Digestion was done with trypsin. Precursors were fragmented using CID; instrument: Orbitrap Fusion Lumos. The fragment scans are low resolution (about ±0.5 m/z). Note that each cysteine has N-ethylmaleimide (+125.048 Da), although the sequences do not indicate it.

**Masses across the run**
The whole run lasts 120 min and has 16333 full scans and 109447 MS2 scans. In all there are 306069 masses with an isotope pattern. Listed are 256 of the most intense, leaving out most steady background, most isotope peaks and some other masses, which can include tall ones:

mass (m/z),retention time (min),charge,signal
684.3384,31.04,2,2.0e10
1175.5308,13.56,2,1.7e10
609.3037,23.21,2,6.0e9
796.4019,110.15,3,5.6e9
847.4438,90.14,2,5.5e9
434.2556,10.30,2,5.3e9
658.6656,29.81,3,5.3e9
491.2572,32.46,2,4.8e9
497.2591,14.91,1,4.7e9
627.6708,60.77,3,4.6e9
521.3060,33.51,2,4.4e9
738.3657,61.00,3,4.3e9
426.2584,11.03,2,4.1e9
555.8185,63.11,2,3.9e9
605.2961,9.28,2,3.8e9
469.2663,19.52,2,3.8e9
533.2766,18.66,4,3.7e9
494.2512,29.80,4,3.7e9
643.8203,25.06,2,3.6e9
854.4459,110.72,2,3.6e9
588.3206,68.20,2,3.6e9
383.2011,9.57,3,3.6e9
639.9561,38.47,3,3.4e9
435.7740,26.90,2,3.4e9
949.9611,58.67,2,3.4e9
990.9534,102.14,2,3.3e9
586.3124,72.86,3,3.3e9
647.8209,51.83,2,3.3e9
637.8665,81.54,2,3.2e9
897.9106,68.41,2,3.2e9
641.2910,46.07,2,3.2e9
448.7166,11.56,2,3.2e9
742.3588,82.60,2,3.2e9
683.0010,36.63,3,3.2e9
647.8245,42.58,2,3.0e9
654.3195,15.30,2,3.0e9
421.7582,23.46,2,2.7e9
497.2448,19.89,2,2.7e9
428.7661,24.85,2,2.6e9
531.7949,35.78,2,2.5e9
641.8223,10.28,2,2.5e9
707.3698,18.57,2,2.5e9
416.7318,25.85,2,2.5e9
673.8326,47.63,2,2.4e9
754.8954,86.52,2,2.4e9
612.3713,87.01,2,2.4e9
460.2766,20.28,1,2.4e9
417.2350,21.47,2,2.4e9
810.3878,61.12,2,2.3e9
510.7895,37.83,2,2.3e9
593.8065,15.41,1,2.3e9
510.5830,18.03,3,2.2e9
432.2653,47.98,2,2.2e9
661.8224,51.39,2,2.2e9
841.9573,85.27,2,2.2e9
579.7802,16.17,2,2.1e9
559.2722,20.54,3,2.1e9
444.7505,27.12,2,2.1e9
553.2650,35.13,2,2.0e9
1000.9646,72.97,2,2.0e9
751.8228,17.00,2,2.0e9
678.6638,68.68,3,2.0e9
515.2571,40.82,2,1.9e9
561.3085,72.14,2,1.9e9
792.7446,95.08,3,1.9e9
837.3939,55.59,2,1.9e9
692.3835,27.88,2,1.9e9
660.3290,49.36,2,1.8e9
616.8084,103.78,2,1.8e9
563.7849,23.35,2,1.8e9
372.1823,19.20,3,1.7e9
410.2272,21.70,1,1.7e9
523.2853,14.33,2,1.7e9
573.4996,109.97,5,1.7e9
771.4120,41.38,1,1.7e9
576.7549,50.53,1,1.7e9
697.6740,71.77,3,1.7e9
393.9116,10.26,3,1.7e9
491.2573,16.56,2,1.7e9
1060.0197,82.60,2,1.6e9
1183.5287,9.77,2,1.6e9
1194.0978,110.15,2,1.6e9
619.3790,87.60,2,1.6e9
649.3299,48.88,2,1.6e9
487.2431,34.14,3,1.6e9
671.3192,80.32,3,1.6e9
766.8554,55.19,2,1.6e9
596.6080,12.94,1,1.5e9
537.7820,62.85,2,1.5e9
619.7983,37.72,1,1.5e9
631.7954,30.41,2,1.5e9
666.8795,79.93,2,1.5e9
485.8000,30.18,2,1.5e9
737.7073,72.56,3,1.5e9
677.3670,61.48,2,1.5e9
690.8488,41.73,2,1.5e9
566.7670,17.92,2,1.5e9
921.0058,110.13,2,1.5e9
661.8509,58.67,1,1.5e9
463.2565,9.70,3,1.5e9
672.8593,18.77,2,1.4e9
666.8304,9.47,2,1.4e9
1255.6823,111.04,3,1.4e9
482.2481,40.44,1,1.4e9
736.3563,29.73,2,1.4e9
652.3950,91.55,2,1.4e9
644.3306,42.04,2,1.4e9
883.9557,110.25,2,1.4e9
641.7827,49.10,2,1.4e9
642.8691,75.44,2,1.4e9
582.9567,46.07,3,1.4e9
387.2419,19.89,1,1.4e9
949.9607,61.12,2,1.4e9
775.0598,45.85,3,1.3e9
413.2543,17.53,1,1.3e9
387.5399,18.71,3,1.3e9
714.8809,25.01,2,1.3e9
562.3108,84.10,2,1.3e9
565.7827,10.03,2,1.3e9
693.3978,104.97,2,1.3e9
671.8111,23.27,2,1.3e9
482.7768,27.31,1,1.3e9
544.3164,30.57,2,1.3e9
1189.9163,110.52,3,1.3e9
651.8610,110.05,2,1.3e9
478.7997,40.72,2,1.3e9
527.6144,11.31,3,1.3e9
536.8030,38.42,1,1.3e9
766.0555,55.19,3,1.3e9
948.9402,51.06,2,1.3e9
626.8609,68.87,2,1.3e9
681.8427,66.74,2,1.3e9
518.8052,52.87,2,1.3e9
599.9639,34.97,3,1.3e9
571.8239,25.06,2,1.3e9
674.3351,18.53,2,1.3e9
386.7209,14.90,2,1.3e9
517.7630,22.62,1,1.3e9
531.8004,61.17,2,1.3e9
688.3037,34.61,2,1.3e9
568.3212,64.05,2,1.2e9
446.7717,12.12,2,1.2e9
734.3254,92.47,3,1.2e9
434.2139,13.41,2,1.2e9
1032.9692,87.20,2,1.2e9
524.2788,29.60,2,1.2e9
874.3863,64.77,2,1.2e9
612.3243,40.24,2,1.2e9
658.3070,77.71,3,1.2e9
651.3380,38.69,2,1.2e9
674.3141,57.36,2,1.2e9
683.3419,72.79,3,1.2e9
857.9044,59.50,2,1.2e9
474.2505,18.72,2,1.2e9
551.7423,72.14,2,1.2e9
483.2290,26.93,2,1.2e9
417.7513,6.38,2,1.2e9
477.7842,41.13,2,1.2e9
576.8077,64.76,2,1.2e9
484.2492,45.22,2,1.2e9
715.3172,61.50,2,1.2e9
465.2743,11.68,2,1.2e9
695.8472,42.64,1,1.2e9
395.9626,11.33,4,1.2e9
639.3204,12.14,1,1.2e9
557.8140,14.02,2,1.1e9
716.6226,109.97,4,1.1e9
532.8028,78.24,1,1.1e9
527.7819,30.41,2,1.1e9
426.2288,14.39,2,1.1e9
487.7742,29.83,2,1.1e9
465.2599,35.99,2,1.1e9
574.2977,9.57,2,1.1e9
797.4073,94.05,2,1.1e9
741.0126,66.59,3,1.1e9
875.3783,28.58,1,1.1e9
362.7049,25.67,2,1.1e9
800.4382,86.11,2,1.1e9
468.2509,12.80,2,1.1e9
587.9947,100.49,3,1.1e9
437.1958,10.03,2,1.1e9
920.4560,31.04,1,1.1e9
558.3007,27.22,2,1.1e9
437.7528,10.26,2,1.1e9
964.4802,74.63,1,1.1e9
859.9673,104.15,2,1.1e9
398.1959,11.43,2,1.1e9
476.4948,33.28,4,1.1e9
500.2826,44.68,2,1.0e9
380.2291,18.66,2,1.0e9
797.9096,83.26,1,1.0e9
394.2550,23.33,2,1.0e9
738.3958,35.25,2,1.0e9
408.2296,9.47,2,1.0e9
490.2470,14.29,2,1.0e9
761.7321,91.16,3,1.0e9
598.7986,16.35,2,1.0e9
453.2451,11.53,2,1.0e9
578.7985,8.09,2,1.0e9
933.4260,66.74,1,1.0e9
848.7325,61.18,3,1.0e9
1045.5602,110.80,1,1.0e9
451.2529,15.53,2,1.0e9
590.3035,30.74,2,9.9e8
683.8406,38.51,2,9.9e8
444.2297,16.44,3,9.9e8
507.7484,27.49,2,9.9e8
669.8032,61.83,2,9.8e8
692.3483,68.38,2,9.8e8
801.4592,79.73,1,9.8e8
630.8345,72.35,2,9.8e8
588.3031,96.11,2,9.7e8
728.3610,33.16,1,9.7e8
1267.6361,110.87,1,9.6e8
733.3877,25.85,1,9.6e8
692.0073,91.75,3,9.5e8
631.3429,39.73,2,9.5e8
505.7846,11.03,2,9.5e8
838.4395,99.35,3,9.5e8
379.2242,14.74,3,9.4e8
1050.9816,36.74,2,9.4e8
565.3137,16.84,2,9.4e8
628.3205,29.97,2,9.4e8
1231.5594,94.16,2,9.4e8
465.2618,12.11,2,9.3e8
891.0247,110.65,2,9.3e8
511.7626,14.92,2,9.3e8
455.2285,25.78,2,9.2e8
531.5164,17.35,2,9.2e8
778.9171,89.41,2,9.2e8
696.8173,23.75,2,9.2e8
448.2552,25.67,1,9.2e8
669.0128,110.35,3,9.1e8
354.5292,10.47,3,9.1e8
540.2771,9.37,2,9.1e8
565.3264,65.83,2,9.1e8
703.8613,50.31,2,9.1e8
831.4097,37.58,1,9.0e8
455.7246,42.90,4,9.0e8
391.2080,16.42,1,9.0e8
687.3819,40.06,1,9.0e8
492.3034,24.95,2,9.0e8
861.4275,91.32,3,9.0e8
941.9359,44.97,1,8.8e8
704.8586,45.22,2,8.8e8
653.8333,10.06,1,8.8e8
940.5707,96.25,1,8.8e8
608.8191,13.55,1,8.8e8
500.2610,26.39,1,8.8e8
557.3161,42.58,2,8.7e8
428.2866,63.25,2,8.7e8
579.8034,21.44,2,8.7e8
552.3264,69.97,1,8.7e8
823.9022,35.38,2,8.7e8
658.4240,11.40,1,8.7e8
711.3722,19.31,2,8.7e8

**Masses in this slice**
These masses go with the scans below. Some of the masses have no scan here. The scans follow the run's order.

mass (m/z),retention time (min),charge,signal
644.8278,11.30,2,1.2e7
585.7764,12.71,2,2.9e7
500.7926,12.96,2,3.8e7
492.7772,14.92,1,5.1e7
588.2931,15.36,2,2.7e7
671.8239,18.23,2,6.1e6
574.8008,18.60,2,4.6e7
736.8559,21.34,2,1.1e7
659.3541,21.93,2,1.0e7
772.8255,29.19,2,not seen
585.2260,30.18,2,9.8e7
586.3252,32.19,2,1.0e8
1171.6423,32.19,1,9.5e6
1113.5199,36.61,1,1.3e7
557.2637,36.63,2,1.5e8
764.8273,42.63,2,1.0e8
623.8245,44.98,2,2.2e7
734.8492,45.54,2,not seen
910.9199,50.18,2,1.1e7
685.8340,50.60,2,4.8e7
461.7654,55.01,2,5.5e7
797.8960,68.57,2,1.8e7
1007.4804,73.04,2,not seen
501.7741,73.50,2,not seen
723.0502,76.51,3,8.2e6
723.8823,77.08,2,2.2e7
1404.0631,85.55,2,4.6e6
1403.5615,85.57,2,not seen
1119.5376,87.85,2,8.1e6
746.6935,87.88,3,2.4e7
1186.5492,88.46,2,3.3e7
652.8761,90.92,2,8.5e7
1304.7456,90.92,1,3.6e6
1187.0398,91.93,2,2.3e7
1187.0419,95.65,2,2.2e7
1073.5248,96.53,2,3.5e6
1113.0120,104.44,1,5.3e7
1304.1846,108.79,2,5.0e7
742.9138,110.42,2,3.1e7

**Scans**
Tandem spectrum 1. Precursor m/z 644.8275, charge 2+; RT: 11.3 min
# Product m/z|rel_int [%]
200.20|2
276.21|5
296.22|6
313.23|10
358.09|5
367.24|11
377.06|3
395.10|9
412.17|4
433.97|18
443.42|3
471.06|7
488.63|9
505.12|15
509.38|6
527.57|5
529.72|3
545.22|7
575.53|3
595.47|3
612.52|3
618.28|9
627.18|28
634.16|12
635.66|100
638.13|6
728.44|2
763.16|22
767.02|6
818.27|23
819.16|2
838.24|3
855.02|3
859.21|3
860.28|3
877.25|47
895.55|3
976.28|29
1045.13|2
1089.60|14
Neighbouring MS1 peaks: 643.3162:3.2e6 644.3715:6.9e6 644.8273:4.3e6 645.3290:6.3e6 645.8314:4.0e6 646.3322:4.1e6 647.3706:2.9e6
Shortlist:
1. QAIVNEEAGTTR: firm, 99%
Matched peaks:
y2	276.21
y3	377.06
y4	433.97
y5	505.12
y6	634.16
y7	763.16
y8	877.25
y9	976.28
y9 2+	488.63
y10	1089.60
y10 2+	545.22
b2	200.20
b3	313.23
b4	412.17
y8-H2O	859.21
y8-NH3	860.28
b3-NH3	296.22
b4-NH3	395.10
b6-NH3	638.13
b8-NH3	838.24
a6	627.18
precursor-H2O 2+	635.66

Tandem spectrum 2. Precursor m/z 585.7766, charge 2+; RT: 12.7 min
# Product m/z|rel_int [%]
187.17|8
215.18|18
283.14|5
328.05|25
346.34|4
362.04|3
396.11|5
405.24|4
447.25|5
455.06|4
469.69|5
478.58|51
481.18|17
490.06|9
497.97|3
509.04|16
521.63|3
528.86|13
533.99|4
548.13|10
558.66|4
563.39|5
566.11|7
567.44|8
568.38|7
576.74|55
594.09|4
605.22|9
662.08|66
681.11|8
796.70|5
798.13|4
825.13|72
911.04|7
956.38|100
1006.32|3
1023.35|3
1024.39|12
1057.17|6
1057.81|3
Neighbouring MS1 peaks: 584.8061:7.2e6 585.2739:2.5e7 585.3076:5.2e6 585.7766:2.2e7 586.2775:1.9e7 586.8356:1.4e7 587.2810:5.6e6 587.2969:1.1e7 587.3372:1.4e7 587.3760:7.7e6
Shortlist:
1. ITMYGDGNTAK: firm, 99%
Matched peaks:
y5	490.06
y6	605.22
y7	662.08
y8	825.13
y9	956.38
y9 2+	478.58
y10	1057.17
y10 2+	528.86
b2	215.18
b4	509.04
b5	566.11
b6	681.11
b10	1024.39
b3-H2O	328.05
b5-H2O	548.13
b10-H2O	1006.32
a2	187.17
a4	481.18
precursor-H2O 2+	576.74

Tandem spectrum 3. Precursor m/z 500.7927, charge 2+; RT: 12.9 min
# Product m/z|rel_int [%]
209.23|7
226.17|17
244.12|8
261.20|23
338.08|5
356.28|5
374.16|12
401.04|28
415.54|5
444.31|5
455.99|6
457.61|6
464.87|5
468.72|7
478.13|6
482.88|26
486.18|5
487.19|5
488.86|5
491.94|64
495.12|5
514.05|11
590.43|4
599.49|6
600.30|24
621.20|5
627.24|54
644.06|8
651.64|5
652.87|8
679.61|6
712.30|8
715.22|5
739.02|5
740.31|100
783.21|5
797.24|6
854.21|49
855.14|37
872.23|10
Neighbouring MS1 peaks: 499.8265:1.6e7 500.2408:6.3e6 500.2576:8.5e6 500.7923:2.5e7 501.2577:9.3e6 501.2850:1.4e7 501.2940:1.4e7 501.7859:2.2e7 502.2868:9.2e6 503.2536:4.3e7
Shortlist:
1. REDLLLNK: firm, 99%
Matched peaks:
y2	261.20
y3	374.16
y5	600.30
b3	401.04
b4	514.05
b5	627.24
b6	740.31
b7	854.21
a4	486.18
a6	712.30
precursor-H2O 2+	491.94

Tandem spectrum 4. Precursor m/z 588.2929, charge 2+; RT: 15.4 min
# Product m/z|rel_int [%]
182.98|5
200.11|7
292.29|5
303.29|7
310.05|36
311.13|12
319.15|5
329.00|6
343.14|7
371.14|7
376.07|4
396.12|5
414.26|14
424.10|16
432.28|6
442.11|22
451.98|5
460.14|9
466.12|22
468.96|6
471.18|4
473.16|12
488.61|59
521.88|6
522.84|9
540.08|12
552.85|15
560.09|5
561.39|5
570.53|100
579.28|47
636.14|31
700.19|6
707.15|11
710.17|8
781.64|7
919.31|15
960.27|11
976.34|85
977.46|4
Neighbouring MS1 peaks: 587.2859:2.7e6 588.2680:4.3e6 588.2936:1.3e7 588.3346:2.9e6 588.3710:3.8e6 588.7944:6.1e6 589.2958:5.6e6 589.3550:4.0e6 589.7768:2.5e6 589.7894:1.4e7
Shortlist:
1. AQGPDAGLYGAR: firm, 99%
Matched peaks:
y3	303.29
y4	466.12
y6	636.14
y7	707.15
y9	919.31
y9 2+	460.14
y10	976.34
y10 2+	488.61
y11 2+	552.85
b2	200.11
b5	468.96
b6	540.08
b8	710.17
b2-NH3	182.98
b5-NH3	451.98
y10 iso1	977.46

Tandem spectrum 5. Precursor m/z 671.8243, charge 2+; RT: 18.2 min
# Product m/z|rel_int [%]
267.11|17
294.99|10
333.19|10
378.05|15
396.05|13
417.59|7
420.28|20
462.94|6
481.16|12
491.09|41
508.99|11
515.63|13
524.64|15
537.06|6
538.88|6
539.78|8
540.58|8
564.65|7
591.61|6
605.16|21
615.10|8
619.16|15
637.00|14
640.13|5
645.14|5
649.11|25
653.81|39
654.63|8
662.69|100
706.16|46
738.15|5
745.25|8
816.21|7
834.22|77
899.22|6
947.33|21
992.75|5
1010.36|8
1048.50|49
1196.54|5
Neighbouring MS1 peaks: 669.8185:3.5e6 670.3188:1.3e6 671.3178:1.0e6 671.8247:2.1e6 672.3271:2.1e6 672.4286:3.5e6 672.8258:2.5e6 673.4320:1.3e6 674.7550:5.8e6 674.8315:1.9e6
Shortlist:
1. MYTIQTNASGTR: firm, 99%
Matched peaks:
y3	333.19
y4	420.28
y5	491.09
y6	605.16
y7	706.16
y8	834.22
y8 2+	417.59
y9	947.33
y10	1048.50
y10 2+	524.64
b2	294.99
b3	396.05
b4	508.99
b5	637.00
b6	738.15
b9	1010.36
y8-H2O	816.21
y10-H2O 2+	515.63
b3-H2O	378.05
b5-H2O	619.16
a2	267.11
a4	481.16
precursor-H2O 2+	662.69

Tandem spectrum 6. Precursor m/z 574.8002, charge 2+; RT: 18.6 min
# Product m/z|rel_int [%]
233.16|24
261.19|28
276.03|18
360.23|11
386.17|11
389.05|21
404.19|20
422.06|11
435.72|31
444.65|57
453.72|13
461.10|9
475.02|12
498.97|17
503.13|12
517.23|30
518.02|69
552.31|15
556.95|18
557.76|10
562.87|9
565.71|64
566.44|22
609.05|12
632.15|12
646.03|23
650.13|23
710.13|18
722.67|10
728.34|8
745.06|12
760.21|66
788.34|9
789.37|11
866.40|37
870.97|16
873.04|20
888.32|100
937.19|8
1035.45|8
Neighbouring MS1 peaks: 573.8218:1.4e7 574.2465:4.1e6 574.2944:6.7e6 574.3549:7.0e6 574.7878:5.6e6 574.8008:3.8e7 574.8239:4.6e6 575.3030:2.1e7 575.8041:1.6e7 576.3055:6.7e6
Shortlist:
1. IFQNEIQEK: firm, 99%
Matched peaks:
y2	276.03
y3	404.19
y4	517.23
y5	646.03
y6	760.21
y7	888.32
y7 2+	444.65
y8	1035.45
y8 2+	518.02
b2	261.19
b3	389.05
b4	503.13
b5	632.15
b6	745.06
y7-H2O 2+	435.72
b6-NH3	728.34
a2	233.16
precursor-H2O 2+	565.71

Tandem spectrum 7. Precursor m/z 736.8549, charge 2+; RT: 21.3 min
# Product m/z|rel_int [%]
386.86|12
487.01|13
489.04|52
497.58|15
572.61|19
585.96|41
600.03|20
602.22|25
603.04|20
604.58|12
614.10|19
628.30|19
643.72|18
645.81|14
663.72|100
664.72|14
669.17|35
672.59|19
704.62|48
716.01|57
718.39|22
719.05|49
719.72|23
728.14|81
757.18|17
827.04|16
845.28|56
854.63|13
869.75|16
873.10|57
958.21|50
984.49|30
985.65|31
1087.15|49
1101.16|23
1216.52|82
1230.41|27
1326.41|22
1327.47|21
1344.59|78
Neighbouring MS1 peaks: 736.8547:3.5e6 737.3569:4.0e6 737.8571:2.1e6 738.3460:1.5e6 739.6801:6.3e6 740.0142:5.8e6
Shortlist:
1. KQEEIENLGGCK: firm, 99%
Matched peaks:
y4	489.04
y5	602.22
y6	716.01
y7	845.28
y8	958.21
y9	1087.15
y10	1216.52
y11	1344.59
y11 2+	672.59
b5	628.30
b6	757.18
b8	984.49
b11	1326.41
a4	487.01
b11 2+ or y11-H2O 2+	663.72
precursor-H2O 2+	728.14
b11 iso1	1327.47

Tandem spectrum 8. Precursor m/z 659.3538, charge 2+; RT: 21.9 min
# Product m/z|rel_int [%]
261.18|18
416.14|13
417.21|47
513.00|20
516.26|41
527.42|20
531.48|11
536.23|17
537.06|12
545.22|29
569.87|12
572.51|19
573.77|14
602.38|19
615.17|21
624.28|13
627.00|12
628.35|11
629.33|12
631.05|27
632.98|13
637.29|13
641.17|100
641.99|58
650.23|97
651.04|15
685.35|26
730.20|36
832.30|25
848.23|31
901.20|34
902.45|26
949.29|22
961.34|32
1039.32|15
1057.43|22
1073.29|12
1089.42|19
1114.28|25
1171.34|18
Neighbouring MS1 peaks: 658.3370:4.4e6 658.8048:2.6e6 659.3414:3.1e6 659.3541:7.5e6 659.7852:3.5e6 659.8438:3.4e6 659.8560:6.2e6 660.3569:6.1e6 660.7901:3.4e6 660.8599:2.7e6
Shortlist:
1. IDSGSQTIVGVNK: firm, 99%
Matched peaks:
y2	261.18
y4	417.21
y5	516.26
y6	629.33
y7	730.20
y11	1089.42
y11 2+	545.22
b9	901.20
b11	1057.43
b12	1171.34
b11-H2O	1039.32
precursor-H2O 2+	650.23

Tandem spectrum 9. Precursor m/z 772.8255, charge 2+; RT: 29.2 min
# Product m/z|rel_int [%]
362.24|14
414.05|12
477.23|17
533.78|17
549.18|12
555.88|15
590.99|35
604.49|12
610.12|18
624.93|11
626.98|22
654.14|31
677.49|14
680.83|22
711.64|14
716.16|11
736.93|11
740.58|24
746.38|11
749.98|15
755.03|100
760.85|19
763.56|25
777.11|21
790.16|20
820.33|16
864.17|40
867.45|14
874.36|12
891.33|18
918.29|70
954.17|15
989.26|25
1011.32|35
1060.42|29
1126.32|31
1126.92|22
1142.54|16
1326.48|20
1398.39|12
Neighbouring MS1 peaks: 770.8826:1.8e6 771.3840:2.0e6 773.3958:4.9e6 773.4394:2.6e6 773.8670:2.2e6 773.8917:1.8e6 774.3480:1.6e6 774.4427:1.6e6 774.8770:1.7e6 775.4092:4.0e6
Shortlist:
1. AM[Oxidation]AEDFSWNNSTR: firm, 99%
Matched peaks:
y4	477.23
y5	590.99
y6	777.11
y7	864.17
y8	1011.32
y9	1126.32
y11	1326.48
b5	533.78
b6	680.83
b8	954.17
b7-H2O	749.98
precursor-H2O 2+	763.56

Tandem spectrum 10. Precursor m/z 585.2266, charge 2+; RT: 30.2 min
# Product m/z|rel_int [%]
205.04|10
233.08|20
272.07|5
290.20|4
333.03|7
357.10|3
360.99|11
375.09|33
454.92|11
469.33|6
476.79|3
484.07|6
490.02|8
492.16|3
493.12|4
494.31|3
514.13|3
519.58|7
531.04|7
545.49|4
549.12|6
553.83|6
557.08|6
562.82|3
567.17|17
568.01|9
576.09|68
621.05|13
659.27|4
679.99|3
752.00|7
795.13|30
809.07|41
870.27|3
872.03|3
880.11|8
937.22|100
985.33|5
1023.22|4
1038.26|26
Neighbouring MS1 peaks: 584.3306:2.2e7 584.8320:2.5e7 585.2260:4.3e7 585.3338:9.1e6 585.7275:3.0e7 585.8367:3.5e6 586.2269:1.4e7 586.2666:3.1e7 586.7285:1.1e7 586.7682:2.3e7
Shortlist:
1. MTGAGMMDCK: firm, 99%
Matched peaks:
y2	375.09
y3	490.02
y4	621.05
y5	752.00
y6	809.07
y7	880.11
y8	937.22
y9	1038.26
y9 2+	519.58
b2	233.08
b4	360.99
b6	549.12
b7	679.99
b8	795.13
b9	1023.22
y2-H2O	357.10
b3-H2O	272.07
b6-H2O	531.04
a2	205.04
a4	333.03
precursor-H2O 2+	576.09

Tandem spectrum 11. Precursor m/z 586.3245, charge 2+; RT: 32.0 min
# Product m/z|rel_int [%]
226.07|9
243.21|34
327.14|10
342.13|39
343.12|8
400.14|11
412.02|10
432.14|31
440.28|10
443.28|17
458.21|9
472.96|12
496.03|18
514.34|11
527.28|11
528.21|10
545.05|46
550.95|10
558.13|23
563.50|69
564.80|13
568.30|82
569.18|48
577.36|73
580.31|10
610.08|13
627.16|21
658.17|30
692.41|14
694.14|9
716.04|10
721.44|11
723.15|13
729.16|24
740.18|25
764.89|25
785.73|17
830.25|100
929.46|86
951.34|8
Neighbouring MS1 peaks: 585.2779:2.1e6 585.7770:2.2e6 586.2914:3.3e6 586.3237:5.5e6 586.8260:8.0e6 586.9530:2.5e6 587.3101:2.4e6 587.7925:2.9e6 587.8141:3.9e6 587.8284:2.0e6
Shortlist:
1. NQVTALLNNGK: firm, 99%
Matched peaks:
y4	432.14
y5	545.05
y6	658.17
y7	729.16
y8	830.25
y9	929.46
b2	243.21
b3	342.13
b4	443.28
b6	627.16
b7	740.18
b2-NH3	226.07
b5-H2O	496.03
b6-NH3	610.08
b7-NH3	723.15
b9-NH3	951.34
precursor-H2O 2+	577.36

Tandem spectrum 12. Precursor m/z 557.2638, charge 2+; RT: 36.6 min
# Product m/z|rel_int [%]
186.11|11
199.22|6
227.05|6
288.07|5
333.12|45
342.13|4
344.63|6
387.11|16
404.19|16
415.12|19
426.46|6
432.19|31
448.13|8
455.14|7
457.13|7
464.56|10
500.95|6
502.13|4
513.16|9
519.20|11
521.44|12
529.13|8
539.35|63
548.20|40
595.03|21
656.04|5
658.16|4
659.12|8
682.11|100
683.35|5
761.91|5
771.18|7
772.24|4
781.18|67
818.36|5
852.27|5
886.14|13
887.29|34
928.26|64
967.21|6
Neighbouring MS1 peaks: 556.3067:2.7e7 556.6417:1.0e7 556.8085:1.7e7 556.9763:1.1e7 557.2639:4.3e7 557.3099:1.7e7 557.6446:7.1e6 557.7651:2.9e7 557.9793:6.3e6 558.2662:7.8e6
Shortlist:
1. ANFVSFDADK: firm, 99%
Matched peaks:
y4	448.13
y5	595.03
y6	682.11
y7	781.18
y8	928.26
y8 2+	464.56
y9 2+	521.44
b2	186.11
b4	432.19
b5	519.20
b8	852.27
b9	967.21
b4-NH3	415.12
a4	404.19
y3 or b3	333.12
precursor-H2O 2+	548.20

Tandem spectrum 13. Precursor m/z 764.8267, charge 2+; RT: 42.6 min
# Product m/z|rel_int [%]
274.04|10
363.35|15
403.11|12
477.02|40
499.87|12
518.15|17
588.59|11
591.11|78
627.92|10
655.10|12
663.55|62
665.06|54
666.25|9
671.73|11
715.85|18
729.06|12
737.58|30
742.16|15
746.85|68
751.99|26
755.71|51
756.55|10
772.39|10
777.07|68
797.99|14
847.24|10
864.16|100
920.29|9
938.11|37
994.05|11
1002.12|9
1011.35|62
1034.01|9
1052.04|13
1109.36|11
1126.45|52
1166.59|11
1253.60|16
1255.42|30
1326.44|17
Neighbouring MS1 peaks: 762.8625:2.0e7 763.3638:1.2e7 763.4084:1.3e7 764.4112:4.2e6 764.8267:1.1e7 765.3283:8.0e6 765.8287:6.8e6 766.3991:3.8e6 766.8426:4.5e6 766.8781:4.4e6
Compared with scan 9, this peptide measures about 16.00 Da lighter. The peaks in common include that scan's y4, y5, y6, y7, y8, y9 and y11. Moved by the same mass: scan 9's b5 to 518.15, b6 to 665.06, b8 to 938.11.
Shortlist:
1. AMAEDFSWNNSTR: firm, 99%
Matched peaks:
y4	477.02
y5	591.11
y6	777.07
y7	864.16
y8	1011.35
y9	1126.45
y10	1255.42
y11	1326.44
y11 2+	663.55
y12 2+	729.06
b3	274.04
b4	403.11
b5	518.15
b6	665.06
b7	751.99
b8	938.11
b9	1052.04
y7-NH3	847.24
y9-NH3	1109.36
b5-H2O	499.87
b8-H2O	920.29
precursor-H2O 2+	755.71
b6 iso1	666.25

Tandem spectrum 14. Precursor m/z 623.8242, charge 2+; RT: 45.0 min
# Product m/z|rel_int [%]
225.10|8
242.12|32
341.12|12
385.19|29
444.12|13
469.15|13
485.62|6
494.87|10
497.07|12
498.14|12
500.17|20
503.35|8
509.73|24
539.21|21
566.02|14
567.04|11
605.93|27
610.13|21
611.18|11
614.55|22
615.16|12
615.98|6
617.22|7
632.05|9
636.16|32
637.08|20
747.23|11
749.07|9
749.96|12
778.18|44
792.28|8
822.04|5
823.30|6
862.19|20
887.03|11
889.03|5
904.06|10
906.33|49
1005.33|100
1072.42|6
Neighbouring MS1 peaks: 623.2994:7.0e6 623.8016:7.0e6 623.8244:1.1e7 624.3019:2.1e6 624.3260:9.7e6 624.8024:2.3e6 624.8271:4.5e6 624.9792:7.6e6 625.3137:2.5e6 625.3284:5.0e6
Shortlist:
1. LQVQYDDPIR: firm, 99%
Matched peaks:
y3	385.19
y4	500.17
y6	778.18
y7	906.33
y8	1005.33
y8 2+	503.35
b2	242.12
b3	341.12
b4	469.15
b6	747.23
b7	862.19
b9	1072.42
b2-NH3	225.10
precursor-H2O 2+	614.55

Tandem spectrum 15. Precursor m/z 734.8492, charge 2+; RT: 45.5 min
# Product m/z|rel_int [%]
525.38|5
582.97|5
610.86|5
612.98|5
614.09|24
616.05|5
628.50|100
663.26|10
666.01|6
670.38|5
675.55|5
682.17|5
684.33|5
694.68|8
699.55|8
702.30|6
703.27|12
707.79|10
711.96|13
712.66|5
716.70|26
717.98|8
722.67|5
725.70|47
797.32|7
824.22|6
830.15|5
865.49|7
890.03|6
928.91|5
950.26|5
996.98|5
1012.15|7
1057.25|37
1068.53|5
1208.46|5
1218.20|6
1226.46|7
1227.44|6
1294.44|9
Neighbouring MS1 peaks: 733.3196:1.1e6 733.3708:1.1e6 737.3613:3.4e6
Shortlist: not identified

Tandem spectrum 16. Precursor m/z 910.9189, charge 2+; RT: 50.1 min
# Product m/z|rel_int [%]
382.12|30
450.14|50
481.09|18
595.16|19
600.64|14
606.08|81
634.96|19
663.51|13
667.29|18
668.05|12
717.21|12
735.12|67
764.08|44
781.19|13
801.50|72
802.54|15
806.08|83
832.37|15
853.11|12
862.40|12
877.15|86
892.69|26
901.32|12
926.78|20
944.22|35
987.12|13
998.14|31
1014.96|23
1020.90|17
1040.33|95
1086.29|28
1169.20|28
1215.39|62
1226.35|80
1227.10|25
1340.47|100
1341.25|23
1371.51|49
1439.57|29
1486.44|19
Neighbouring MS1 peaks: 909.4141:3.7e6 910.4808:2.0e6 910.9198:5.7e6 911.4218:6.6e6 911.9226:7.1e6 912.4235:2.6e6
Shortlist:
1. AFYVNGEYAAEGVDSTK: firm, 99%
Matched peaks:
y4	450.14
y6	606.08
y7	735.12
y8	806.08
y9	877.15
y10	1040.33
y11	1169.20
y12	1226.35
y13	1340.47
y14	1439.57
y15 2+	801.50
b3	382.12
b4	481.09
b5	595.16
b7	781.19
b8	944.22
b10	1086.29
b11	1215.39
b13	1371.51
b14	1486.44
y7-H2O	717.21
b6-NH3	634.96
b7-NH3	764.08

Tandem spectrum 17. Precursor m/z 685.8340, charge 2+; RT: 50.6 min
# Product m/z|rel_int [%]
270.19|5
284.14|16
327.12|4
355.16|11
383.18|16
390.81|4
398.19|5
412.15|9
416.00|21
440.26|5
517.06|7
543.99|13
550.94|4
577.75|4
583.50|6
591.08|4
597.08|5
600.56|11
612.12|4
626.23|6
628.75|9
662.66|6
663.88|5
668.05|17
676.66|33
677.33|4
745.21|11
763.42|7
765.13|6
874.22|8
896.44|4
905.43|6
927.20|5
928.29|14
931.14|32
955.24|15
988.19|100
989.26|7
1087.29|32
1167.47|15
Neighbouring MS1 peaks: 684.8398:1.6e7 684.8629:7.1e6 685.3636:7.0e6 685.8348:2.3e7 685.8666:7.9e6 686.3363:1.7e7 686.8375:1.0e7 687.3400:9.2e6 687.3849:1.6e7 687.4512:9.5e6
Shortlist:
1. LGIVGGECTPDGK: firm, 99%
Matched peaks:
y4	416.00
y5	517.06
y6	745.21
y7	874.22
y8	931.14
y9	988.19
y10	1087.29
y10 2+	543.99
y11 2+	600.56
b3	284.14
b4	383.18
b5	440.26
b7	626.23
b9	955.24
b11	1167.47
y4-H2O	398.19
a4	355.16
a5	412.15
precursor-H2O 2+	676.66
y9 iso1	989.26

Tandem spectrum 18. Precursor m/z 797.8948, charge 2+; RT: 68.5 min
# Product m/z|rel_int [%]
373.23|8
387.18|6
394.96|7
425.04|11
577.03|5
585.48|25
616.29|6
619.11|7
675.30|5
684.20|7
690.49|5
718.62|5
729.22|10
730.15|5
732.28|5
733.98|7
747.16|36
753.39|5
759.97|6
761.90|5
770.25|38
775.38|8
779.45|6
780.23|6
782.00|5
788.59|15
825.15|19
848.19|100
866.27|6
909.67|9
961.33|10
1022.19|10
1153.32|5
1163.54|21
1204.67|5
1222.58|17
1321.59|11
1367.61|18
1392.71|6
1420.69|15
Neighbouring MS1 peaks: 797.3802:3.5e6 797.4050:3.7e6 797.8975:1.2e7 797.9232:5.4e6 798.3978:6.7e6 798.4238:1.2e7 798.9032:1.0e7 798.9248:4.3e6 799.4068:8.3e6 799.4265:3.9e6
Shortlist:
1. VQGFSDIPLNEYGR: fair, 80%
Matched peaks:
y3	394.96
y7	848.19
y7 2+	425.04
y8	961.33
y10	1163.54
y12	1367.61
y12 2+	684.20
b7	747.16
b13	1420.69
y12-H2O 2+	675.30
b6-H2O	616.29
b7-H2O	729.22
precursor-H2O 2+	788.59

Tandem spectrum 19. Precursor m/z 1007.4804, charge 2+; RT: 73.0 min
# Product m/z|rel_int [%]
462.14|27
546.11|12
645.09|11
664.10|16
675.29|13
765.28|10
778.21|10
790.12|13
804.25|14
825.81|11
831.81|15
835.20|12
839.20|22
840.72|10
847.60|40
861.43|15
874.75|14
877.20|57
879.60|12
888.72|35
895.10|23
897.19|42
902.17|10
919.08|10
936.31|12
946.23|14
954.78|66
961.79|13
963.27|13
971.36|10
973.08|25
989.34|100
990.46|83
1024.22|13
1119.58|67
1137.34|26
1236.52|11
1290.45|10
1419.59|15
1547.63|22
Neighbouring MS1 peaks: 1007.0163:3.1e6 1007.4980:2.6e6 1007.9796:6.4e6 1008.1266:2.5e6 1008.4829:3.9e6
Shortlist:
1. LGEHNINVLEGNEQFVDS: firm, 99%
Matched peaks:
y8	895.10
y9	1024.22
y10	1137.34
y11	1236.52
b6	664.10
b7	778.21
b8	877.20
b10	1119.58
b12	1290.45
b13	1419.59
b14	1547.63
b16 2+	897.19
b17 2+	954.78

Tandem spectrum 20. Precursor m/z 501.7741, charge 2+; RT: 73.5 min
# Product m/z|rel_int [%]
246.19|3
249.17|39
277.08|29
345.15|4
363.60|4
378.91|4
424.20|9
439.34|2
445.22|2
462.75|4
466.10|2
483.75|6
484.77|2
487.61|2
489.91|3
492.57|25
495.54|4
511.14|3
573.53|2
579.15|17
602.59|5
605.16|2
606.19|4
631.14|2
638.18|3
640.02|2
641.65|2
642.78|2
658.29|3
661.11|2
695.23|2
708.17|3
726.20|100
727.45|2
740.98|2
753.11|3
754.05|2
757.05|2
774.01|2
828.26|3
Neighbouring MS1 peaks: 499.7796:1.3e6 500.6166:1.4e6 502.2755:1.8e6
Shortlist:
1. YLFSFVAR: firm, 99%
Matched peaks:
y2	246.19
y3	345.15
y5	579.15
y6	726.20
b2	277.08
b3	424.20
b4	511.14
b5	658.29
b7	828.26
a2	249.17
precursor-H2O 2+	492.57

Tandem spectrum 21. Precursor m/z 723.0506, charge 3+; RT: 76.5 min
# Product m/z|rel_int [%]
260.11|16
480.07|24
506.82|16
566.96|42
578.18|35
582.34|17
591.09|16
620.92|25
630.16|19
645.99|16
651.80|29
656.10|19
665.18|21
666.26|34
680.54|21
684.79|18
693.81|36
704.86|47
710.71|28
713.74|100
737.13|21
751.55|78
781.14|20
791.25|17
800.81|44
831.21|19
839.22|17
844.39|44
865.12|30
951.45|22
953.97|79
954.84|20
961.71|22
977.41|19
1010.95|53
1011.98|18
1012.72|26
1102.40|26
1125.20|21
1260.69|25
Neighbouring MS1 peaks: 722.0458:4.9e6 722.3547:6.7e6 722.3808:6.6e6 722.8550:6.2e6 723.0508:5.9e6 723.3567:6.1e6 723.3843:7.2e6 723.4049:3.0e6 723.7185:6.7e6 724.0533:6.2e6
Shortlist:
1. KIEEASQQQIFQAVSYAVK: firm, 99%
Matched peaks:
y4	480.07
y5	566.96
y6	666.26
y7	737.13
y8	865.12
y9 2+	506.82
y10	1125.20
b10 2+	578.18
b11 2+	651.80
b13 2+	751.55
b14 2+	800.81
b15 2+	844.39
b17 2+	961.71
b18 2+	1010.95
a6	630.16

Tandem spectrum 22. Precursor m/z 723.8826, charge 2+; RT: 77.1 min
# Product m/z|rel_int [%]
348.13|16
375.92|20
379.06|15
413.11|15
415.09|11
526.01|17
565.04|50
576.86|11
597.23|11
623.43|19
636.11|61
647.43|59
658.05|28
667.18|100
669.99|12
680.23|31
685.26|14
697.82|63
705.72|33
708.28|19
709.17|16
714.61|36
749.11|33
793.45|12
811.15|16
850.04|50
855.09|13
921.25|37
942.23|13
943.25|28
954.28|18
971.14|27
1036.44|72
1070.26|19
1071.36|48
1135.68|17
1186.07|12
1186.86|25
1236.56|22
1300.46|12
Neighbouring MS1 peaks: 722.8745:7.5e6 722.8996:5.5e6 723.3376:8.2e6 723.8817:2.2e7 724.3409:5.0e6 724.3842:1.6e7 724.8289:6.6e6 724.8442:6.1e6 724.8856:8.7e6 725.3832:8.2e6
Shortlist:
1. IPTVDATIAGEFGR: firm, 99%
Matched peaks:
y3	379.06
y5	565.04
y6	636.11
y7	749.11
y8	850.04
y9	921.25
y10	1036.44
y12	1236.56
y13 2+	667.18
b5	526.01
b6	597.23
b8	811.15
b7-H2O	680.23
precursor-H2O 2+	714.61

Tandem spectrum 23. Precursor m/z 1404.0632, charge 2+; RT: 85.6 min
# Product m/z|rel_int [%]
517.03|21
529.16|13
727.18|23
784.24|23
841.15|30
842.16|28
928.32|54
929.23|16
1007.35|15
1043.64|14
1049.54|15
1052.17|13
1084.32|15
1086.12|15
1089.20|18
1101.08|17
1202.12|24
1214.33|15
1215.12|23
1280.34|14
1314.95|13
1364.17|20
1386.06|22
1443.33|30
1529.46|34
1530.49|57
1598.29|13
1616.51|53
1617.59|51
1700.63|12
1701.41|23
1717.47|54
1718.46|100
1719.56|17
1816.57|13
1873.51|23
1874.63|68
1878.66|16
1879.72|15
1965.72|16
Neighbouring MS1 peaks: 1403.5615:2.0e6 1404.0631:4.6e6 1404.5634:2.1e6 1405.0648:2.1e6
Shortlist:
1. SSMVCAGGDGVTSSCNGDSGGPLNCR isolated at M+1: good, 95%
Matched peaks:
y3	517.03
y5	727.18
y6	784.24
y7	841.15
y8	928.32
y11	1214.33
y13	1529.46
y14	1616.51
y15	1717.47
y16	1816.57
y17	1873.51
y20 2+	1052.17
b11	1089.20
b14	1364.17
b18	1878.66
b19	1965.72
y15-NH3	1700.63
y8 iso1	929.23
y14 iso1	1617.59
b18 iso1	1879.72

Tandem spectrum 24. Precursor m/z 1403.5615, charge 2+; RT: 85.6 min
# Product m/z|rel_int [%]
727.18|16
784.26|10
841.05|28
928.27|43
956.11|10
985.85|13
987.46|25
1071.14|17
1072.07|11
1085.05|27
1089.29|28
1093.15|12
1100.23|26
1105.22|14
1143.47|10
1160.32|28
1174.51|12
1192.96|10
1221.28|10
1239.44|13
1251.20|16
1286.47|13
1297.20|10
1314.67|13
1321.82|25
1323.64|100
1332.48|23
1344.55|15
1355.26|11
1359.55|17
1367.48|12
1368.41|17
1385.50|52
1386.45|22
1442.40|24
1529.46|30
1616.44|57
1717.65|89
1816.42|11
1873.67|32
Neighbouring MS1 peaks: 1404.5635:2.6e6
Shortlist:
1. SSMVCAGGDGVTSSCNGDSGGPLNCR: firm, 99%
Matched peaks:
y5	727.18
y6	784.26
y8	928.27
y10	1100.23
y12	1442.40
y13	1529.46
y14	1616.44
y15	1717.65
y17	1873.67
y23 2+	1251.20
b11	1089.29
y18-H2O 2+	985.85
b11-H2O	1071.14
b11-H2O iso1	1072.07

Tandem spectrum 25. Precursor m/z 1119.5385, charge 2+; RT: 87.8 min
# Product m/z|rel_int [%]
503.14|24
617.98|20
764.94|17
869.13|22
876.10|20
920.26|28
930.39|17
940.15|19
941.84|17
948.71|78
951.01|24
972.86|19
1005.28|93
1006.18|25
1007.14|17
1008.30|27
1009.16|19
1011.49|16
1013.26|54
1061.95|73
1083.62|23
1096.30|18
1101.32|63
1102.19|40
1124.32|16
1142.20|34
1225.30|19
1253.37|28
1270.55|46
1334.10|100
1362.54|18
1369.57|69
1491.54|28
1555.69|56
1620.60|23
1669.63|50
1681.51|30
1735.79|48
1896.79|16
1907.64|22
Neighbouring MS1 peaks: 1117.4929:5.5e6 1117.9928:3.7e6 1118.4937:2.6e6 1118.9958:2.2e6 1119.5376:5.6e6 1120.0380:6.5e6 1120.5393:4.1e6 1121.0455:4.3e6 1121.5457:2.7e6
Shortlist:
1. DIIGGINWVQEHEEDGDLAK: firm, 99%
Matched peaks:
y5	503.14
y6	617.98
y8	876.10
y9	1013.26
y10	1142.20
y11	1270.55
y12	1369.57
y13	1555.69
y14	1669.63
y16 2+	920.26
y17	1896.79
y17 2+	948.71
y18 2+	1005.28
y19 2+	1061.95
b8	869.13
b10	1096.30
b11	1225.30
b12	1362.54
b13	1491.54
b14	1620.60
b15	1735.79
b17	1907.64
y10-H2O	1124.32
y11-NH3	1253.37

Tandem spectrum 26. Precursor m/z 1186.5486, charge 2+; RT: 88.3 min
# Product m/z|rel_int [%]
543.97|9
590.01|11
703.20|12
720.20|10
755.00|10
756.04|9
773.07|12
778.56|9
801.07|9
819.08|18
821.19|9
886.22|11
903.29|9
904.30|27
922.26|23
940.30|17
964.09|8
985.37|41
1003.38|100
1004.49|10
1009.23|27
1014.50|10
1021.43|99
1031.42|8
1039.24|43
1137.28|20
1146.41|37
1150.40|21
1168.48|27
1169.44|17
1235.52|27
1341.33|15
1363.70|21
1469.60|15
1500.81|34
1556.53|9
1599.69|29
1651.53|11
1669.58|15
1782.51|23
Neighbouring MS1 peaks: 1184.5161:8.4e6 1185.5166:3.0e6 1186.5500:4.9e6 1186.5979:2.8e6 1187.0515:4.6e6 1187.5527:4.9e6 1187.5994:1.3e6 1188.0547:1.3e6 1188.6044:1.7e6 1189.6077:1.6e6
Shortlist:
1. CSGNGGGDVHQGFQSLLTEVNK: firm, 99%
Matched peaks:
y6	703.20
y8	903.29
y9	1031.42
y11	1235.52
y12	1363.70
y13	1500.81
y14	1599.69
b5	543.97
b8	773.07
b10	1009.23
b11	1137.28
b13	1341.33
b15	1556.53
b16	1669.58
b17	1782.51
y9-NH3	1014.50
b8-H2O	755.00
b16-H2O	1651.53
y16 2+ or y8-NH3	886.22

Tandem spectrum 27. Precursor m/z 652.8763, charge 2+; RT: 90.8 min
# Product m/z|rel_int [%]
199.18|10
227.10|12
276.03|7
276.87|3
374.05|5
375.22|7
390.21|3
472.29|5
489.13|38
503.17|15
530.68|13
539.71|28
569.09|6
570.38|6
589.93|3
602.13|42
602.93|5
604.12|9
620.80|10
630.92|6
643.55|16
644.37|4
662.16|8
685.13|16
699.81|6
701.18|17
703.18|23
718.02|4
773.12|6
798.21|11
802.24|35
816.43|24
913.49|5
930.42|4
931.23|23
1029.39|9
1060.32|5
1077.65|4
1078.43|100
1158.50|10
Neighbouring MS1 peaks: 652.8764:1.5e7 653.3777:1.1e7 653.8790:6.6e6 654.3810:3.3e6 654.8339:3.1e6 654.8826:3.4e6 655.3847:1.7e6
Shortlist:
1. ILFETVLNVEK: firm, 99%
Matched peaks:
y2	276.03
y3	375.22
y4	489.13
y5	602.13
y6	701.18
y7	802.24
y8	931.23
y9	1078.43
y9 2+	539.71
b2	227.10
b3	374.05
b4	503.17
b5	604.12
b6	703.18
b7	816.43
b8	930.42
b9	1029.39
b10	1158.50
y4-NH3	472.29
y9-H2O	1060.32
y9-H2O 2+	530.68
b6-H2O	685.13
b7-H2O	798.21
a2	199.18
precursor-H2O 2+	643.55

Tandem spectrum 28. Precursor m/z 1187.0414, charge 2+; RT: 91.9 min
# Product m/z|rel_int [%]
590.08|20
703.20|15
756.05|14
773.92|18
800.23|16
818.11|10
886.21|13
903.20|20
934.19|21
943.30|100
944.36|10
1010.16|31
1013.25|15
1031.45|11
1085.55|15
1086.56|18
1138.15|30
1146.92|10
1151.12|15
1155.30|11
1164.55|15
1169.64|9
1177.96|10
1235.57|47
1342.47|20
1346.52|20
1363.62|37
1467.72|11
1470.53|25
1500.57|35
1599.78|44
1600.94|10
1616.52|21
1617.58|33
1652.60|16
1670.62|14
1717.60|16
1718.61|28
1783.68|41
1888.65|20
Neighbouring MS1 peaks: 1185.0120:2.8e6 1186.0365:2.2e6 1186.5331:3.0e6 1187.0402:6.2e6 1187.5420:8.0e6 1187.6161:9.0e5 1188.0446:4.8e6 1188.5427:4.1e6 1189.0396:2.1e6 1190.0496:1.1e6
Relative to scan 26, the neutral mass is about 0.99 Da heavier. Recurring here: that scan's y6, y8, y9, y11, y12, y13 and y14.
Shortlist:
1. CSGN[Deamidated]GGGDVHQGFQSLLTEVNK: good, 85%
Matched peaks:
y5	590.08
y6	703.20
y8	903.20
y9	1031.45
y11	1235.57
y12	1363.62
y13	1500.57
y14	1599.78
y14 2+	800.23
y18 2+	943.30
b8	773.92
b10	1010.16
b11	1138.15
b13	1342.47
b14	1470.53
b16	1670.62
b17	1783.68
y9-H2O	1013.25
y12-NH3	1346.52
b8-H2O	756.05
b16-H2O	1652.60
y8-NH3 or y16 2+	886.21
precursor-H2O 2+	1177.96
y14 iso1	1600.94

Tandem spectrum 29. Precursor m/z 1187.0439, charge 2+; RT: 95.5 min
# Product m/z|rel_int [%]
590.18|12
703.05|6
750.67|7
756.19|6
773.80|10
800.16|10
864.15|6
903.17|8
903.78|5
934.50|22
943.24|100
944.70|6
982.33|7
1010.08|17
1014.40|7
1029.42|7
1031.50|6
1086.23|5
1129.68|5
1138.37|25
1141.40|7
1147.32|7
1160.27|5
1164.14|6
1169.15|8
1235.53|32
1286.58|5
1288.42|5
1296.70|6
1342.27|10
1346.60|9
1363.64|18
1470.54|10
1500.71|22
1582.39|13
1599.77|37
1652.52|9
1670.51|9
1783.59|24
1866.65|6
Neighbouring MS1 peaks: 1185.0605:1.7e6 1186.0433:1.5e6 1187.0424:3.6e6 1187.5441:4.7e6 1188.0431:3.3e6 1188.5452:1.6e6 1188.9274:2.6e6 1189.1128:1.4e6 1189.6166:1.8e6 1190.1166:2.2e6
Same precursor as scan 28, but 4 min later. The peaks in common include that scan's y6, y8, y9, y11, y12, y13, y14 and y14 2+.
Shortlist:
1. CSGN[Deamidated]GGGDVHQGFQSLLTEVNK: good, 85%
Matched peaks:
y5	590.18
y6	703.05
y8	903.17
y9	1031.50
y11	1235.53
y12	1363.64
y13	1500.71
y13 2+	750.67
y14	1599.77
y14 2+	800.16
y20 2+	1029.42
b10	1010.08
b11	1138.37
b13	1342.27
b14	1470.54
b16	1670.51
b17	1783.59
y9-NH3	1014.40
y12-NH3	1346.60
b8-H2O	756.19
b16-H2O	1652.52
b18-H2O	1866.65
a10	982.33
y18-H2O 2+ or b18-NH3 2+	934.50
y18 2+ or b18 2+	943.24

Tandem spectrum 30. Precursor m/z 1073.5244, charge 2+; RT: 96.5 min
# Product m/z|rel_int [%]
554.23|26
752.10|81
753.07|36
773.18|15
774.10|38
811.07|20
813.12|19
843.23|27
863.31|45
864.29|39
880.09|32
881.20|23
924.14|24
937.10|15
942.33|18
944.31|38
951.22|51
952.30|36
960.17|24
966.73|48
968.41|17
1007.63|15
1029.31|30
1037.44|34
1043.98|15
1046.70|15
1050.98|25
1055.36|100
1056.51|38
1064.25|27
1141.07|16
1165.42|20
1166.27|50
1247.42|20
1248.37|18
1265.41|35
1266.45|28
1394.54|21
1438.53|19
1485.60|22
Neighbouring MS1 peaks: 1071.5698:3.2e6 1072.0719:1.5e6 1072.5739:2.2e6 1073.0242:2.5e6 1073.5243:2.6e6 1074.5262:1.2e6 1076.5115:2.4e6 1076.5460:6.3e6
Shortlist:
1. AESDTEFTVTLAQPTPYFK isolated at M+1: good, 90%
Matched peaks:
y4	554.23
y6	752.10
y7	880.09
y8	951.22
y10	1165.42
y18 2+	1037.44
b12	1265.41
b12-H2O or y11-NH3	1247.42
y6 iso1	753.07
y8 iso1	952.30
b12 iso1	1266.45

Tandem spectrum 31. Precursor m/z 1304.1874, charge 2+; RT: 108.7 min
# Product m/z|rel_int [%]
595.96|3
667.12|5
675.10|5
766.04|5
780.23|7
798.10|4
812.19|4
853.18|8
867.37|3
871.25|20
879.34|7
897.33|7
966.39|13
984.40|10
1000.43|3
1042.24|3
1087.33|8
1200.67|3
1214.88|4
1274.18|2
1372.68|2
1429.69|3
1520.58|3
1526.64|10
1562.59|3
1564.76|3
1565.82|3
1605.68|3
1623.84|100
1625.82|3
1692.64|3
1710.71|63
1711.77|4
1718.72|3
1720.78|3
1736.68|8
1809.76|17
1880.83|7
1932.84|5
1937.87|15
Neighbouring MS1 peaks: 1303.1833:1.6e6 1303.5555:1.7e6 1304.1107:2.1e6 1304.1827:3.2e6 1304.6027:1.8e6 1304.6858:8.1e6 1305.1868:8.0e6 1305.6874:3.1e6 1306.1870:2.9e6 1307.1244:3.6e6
Shortlist:
1. EGALSVIGAVSPPGGDISEPVSQATLR: firm, 99%
Matched peaks:
y6	675.10
y8	871.25
y9	1000.43
y10	1087.33
y11	1200.67
y13	1372.68
y14	1429.69
y15	1526.64
y16	1623.84
y16 2+	812.19
y17	1710.71
y18	1809.76
y19	1880.83
y20	1937.87
b10	897.33
b11	984.40
b17	1520.58
b19	1736.68
b21	1932.84
y16-H2O	1605.68
y17-H2O	1692.64
b9-H2O	780.23
b10-H2O	879.34
b11-H2O	966.39
b19-H2O	1718.72
y17 iso1	1711.77

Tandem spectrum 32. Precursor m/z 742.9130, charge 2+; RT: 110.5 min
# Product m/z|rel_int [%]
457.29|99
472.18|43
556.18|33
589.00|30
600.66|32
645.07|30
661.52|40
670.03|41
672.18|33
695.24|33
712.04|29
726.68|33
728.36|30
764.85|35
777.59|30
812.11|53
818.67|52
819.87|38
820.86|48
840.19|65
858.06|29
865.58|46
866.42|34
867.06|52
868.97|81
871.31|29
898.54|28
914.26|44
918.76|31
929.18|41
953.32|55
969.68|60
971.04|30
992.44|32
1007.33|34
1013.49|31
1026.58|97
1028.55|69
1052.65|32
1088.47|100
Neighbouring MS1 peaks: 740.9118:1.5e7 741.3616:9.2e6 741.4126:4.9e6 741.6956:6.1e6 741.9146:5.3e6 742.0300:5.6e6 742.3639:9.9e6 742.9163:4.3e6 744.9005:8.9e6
Shortlist:
1. STIMVLVNAVYFK: tentative, 55%
Matched peaks:
y3	457.29
y4	556.18
y7	840.19
y8	953.32
y9	1052.65
b6	645.07
b8	858.06
b10	1028.55

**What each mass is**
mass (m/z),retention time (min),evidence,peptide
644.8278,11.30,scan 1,QAIVNEEAGTTR
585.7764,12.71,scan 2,ITMYGDGNTAK
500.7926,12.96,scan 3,REDLLLNK
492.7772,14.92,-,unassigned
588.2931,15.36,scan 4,AQGPDAGLYGAR
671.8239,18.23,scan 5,MYTIQTNASGTR
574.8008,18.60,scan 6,IFQNEIQEK
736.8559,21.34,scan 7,KQEEIENLGGCK
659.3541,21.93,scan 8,IDSGSQTIVGVNK
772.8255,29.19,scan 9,AM[Oxidation]AEDFSWNNSTR
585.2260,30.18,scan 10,MTGAGMMDCK
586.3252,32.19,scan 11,NQVTALLNNGK
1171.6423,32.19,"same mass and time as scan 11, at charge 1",NQVTALLNNGK
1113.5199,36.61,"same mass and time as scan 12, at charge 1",ANFVSFDADK
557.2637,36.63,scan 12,ANFVSFDADK
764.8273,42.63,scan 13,AMAEDFSWNNSTR
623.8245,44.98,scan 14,LQVQYDDPIR
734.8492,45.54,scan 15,unassigned
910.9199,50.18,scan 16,AFYVNGEYAAEGVDSTK
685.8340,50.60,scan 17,LGIVGGECTPDGK
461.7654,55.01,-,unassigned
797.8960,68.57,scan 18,VQGFSDIPLNEYGR (uncertain)
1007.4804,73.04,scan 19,LGEHNINVLEGNEQFVDS
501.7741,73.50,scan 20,YLFSFVAR
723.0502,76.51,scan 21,KIEEASQQQIFQAVSYAVK
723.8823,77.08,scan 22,IPTVDATIAGEFGR
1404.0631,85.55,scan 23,SSMVCAGGDGVTSSCNGDSGGPLNCR isolated at M+1
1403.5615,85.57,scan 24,SSMVCAGGDGVTSSCNGDSGGPLNCR
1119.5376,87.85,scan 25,DIIGGINWVQEHEEDGDLAK
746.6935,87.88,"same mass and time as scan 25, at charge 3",DIIGGINWVQEHEEDGDLAK
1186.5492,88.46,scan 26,CSGNGGGDVHQGFQSLLTEVNK
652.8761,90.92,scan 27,ILFETVLNVEK
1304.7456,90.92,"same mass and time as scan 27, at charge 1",ILFETVLNVEK
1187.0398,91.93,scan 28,CSGN[Deamidated]GGGDVHQGFQSLLTEVNK
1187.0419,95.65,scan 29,CSGN[Deamidated]GGGDVHQGFQSLLTEVNK
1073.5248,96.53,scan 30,AESDTEFTVTLAQPTPYFK isolated at M+1
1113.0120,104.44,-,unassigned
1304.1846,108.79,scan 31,EGALSVIGAVSPPGGDISEPVSQATLR
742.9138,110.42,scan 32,STIMVLVNAVYFK (uncertain)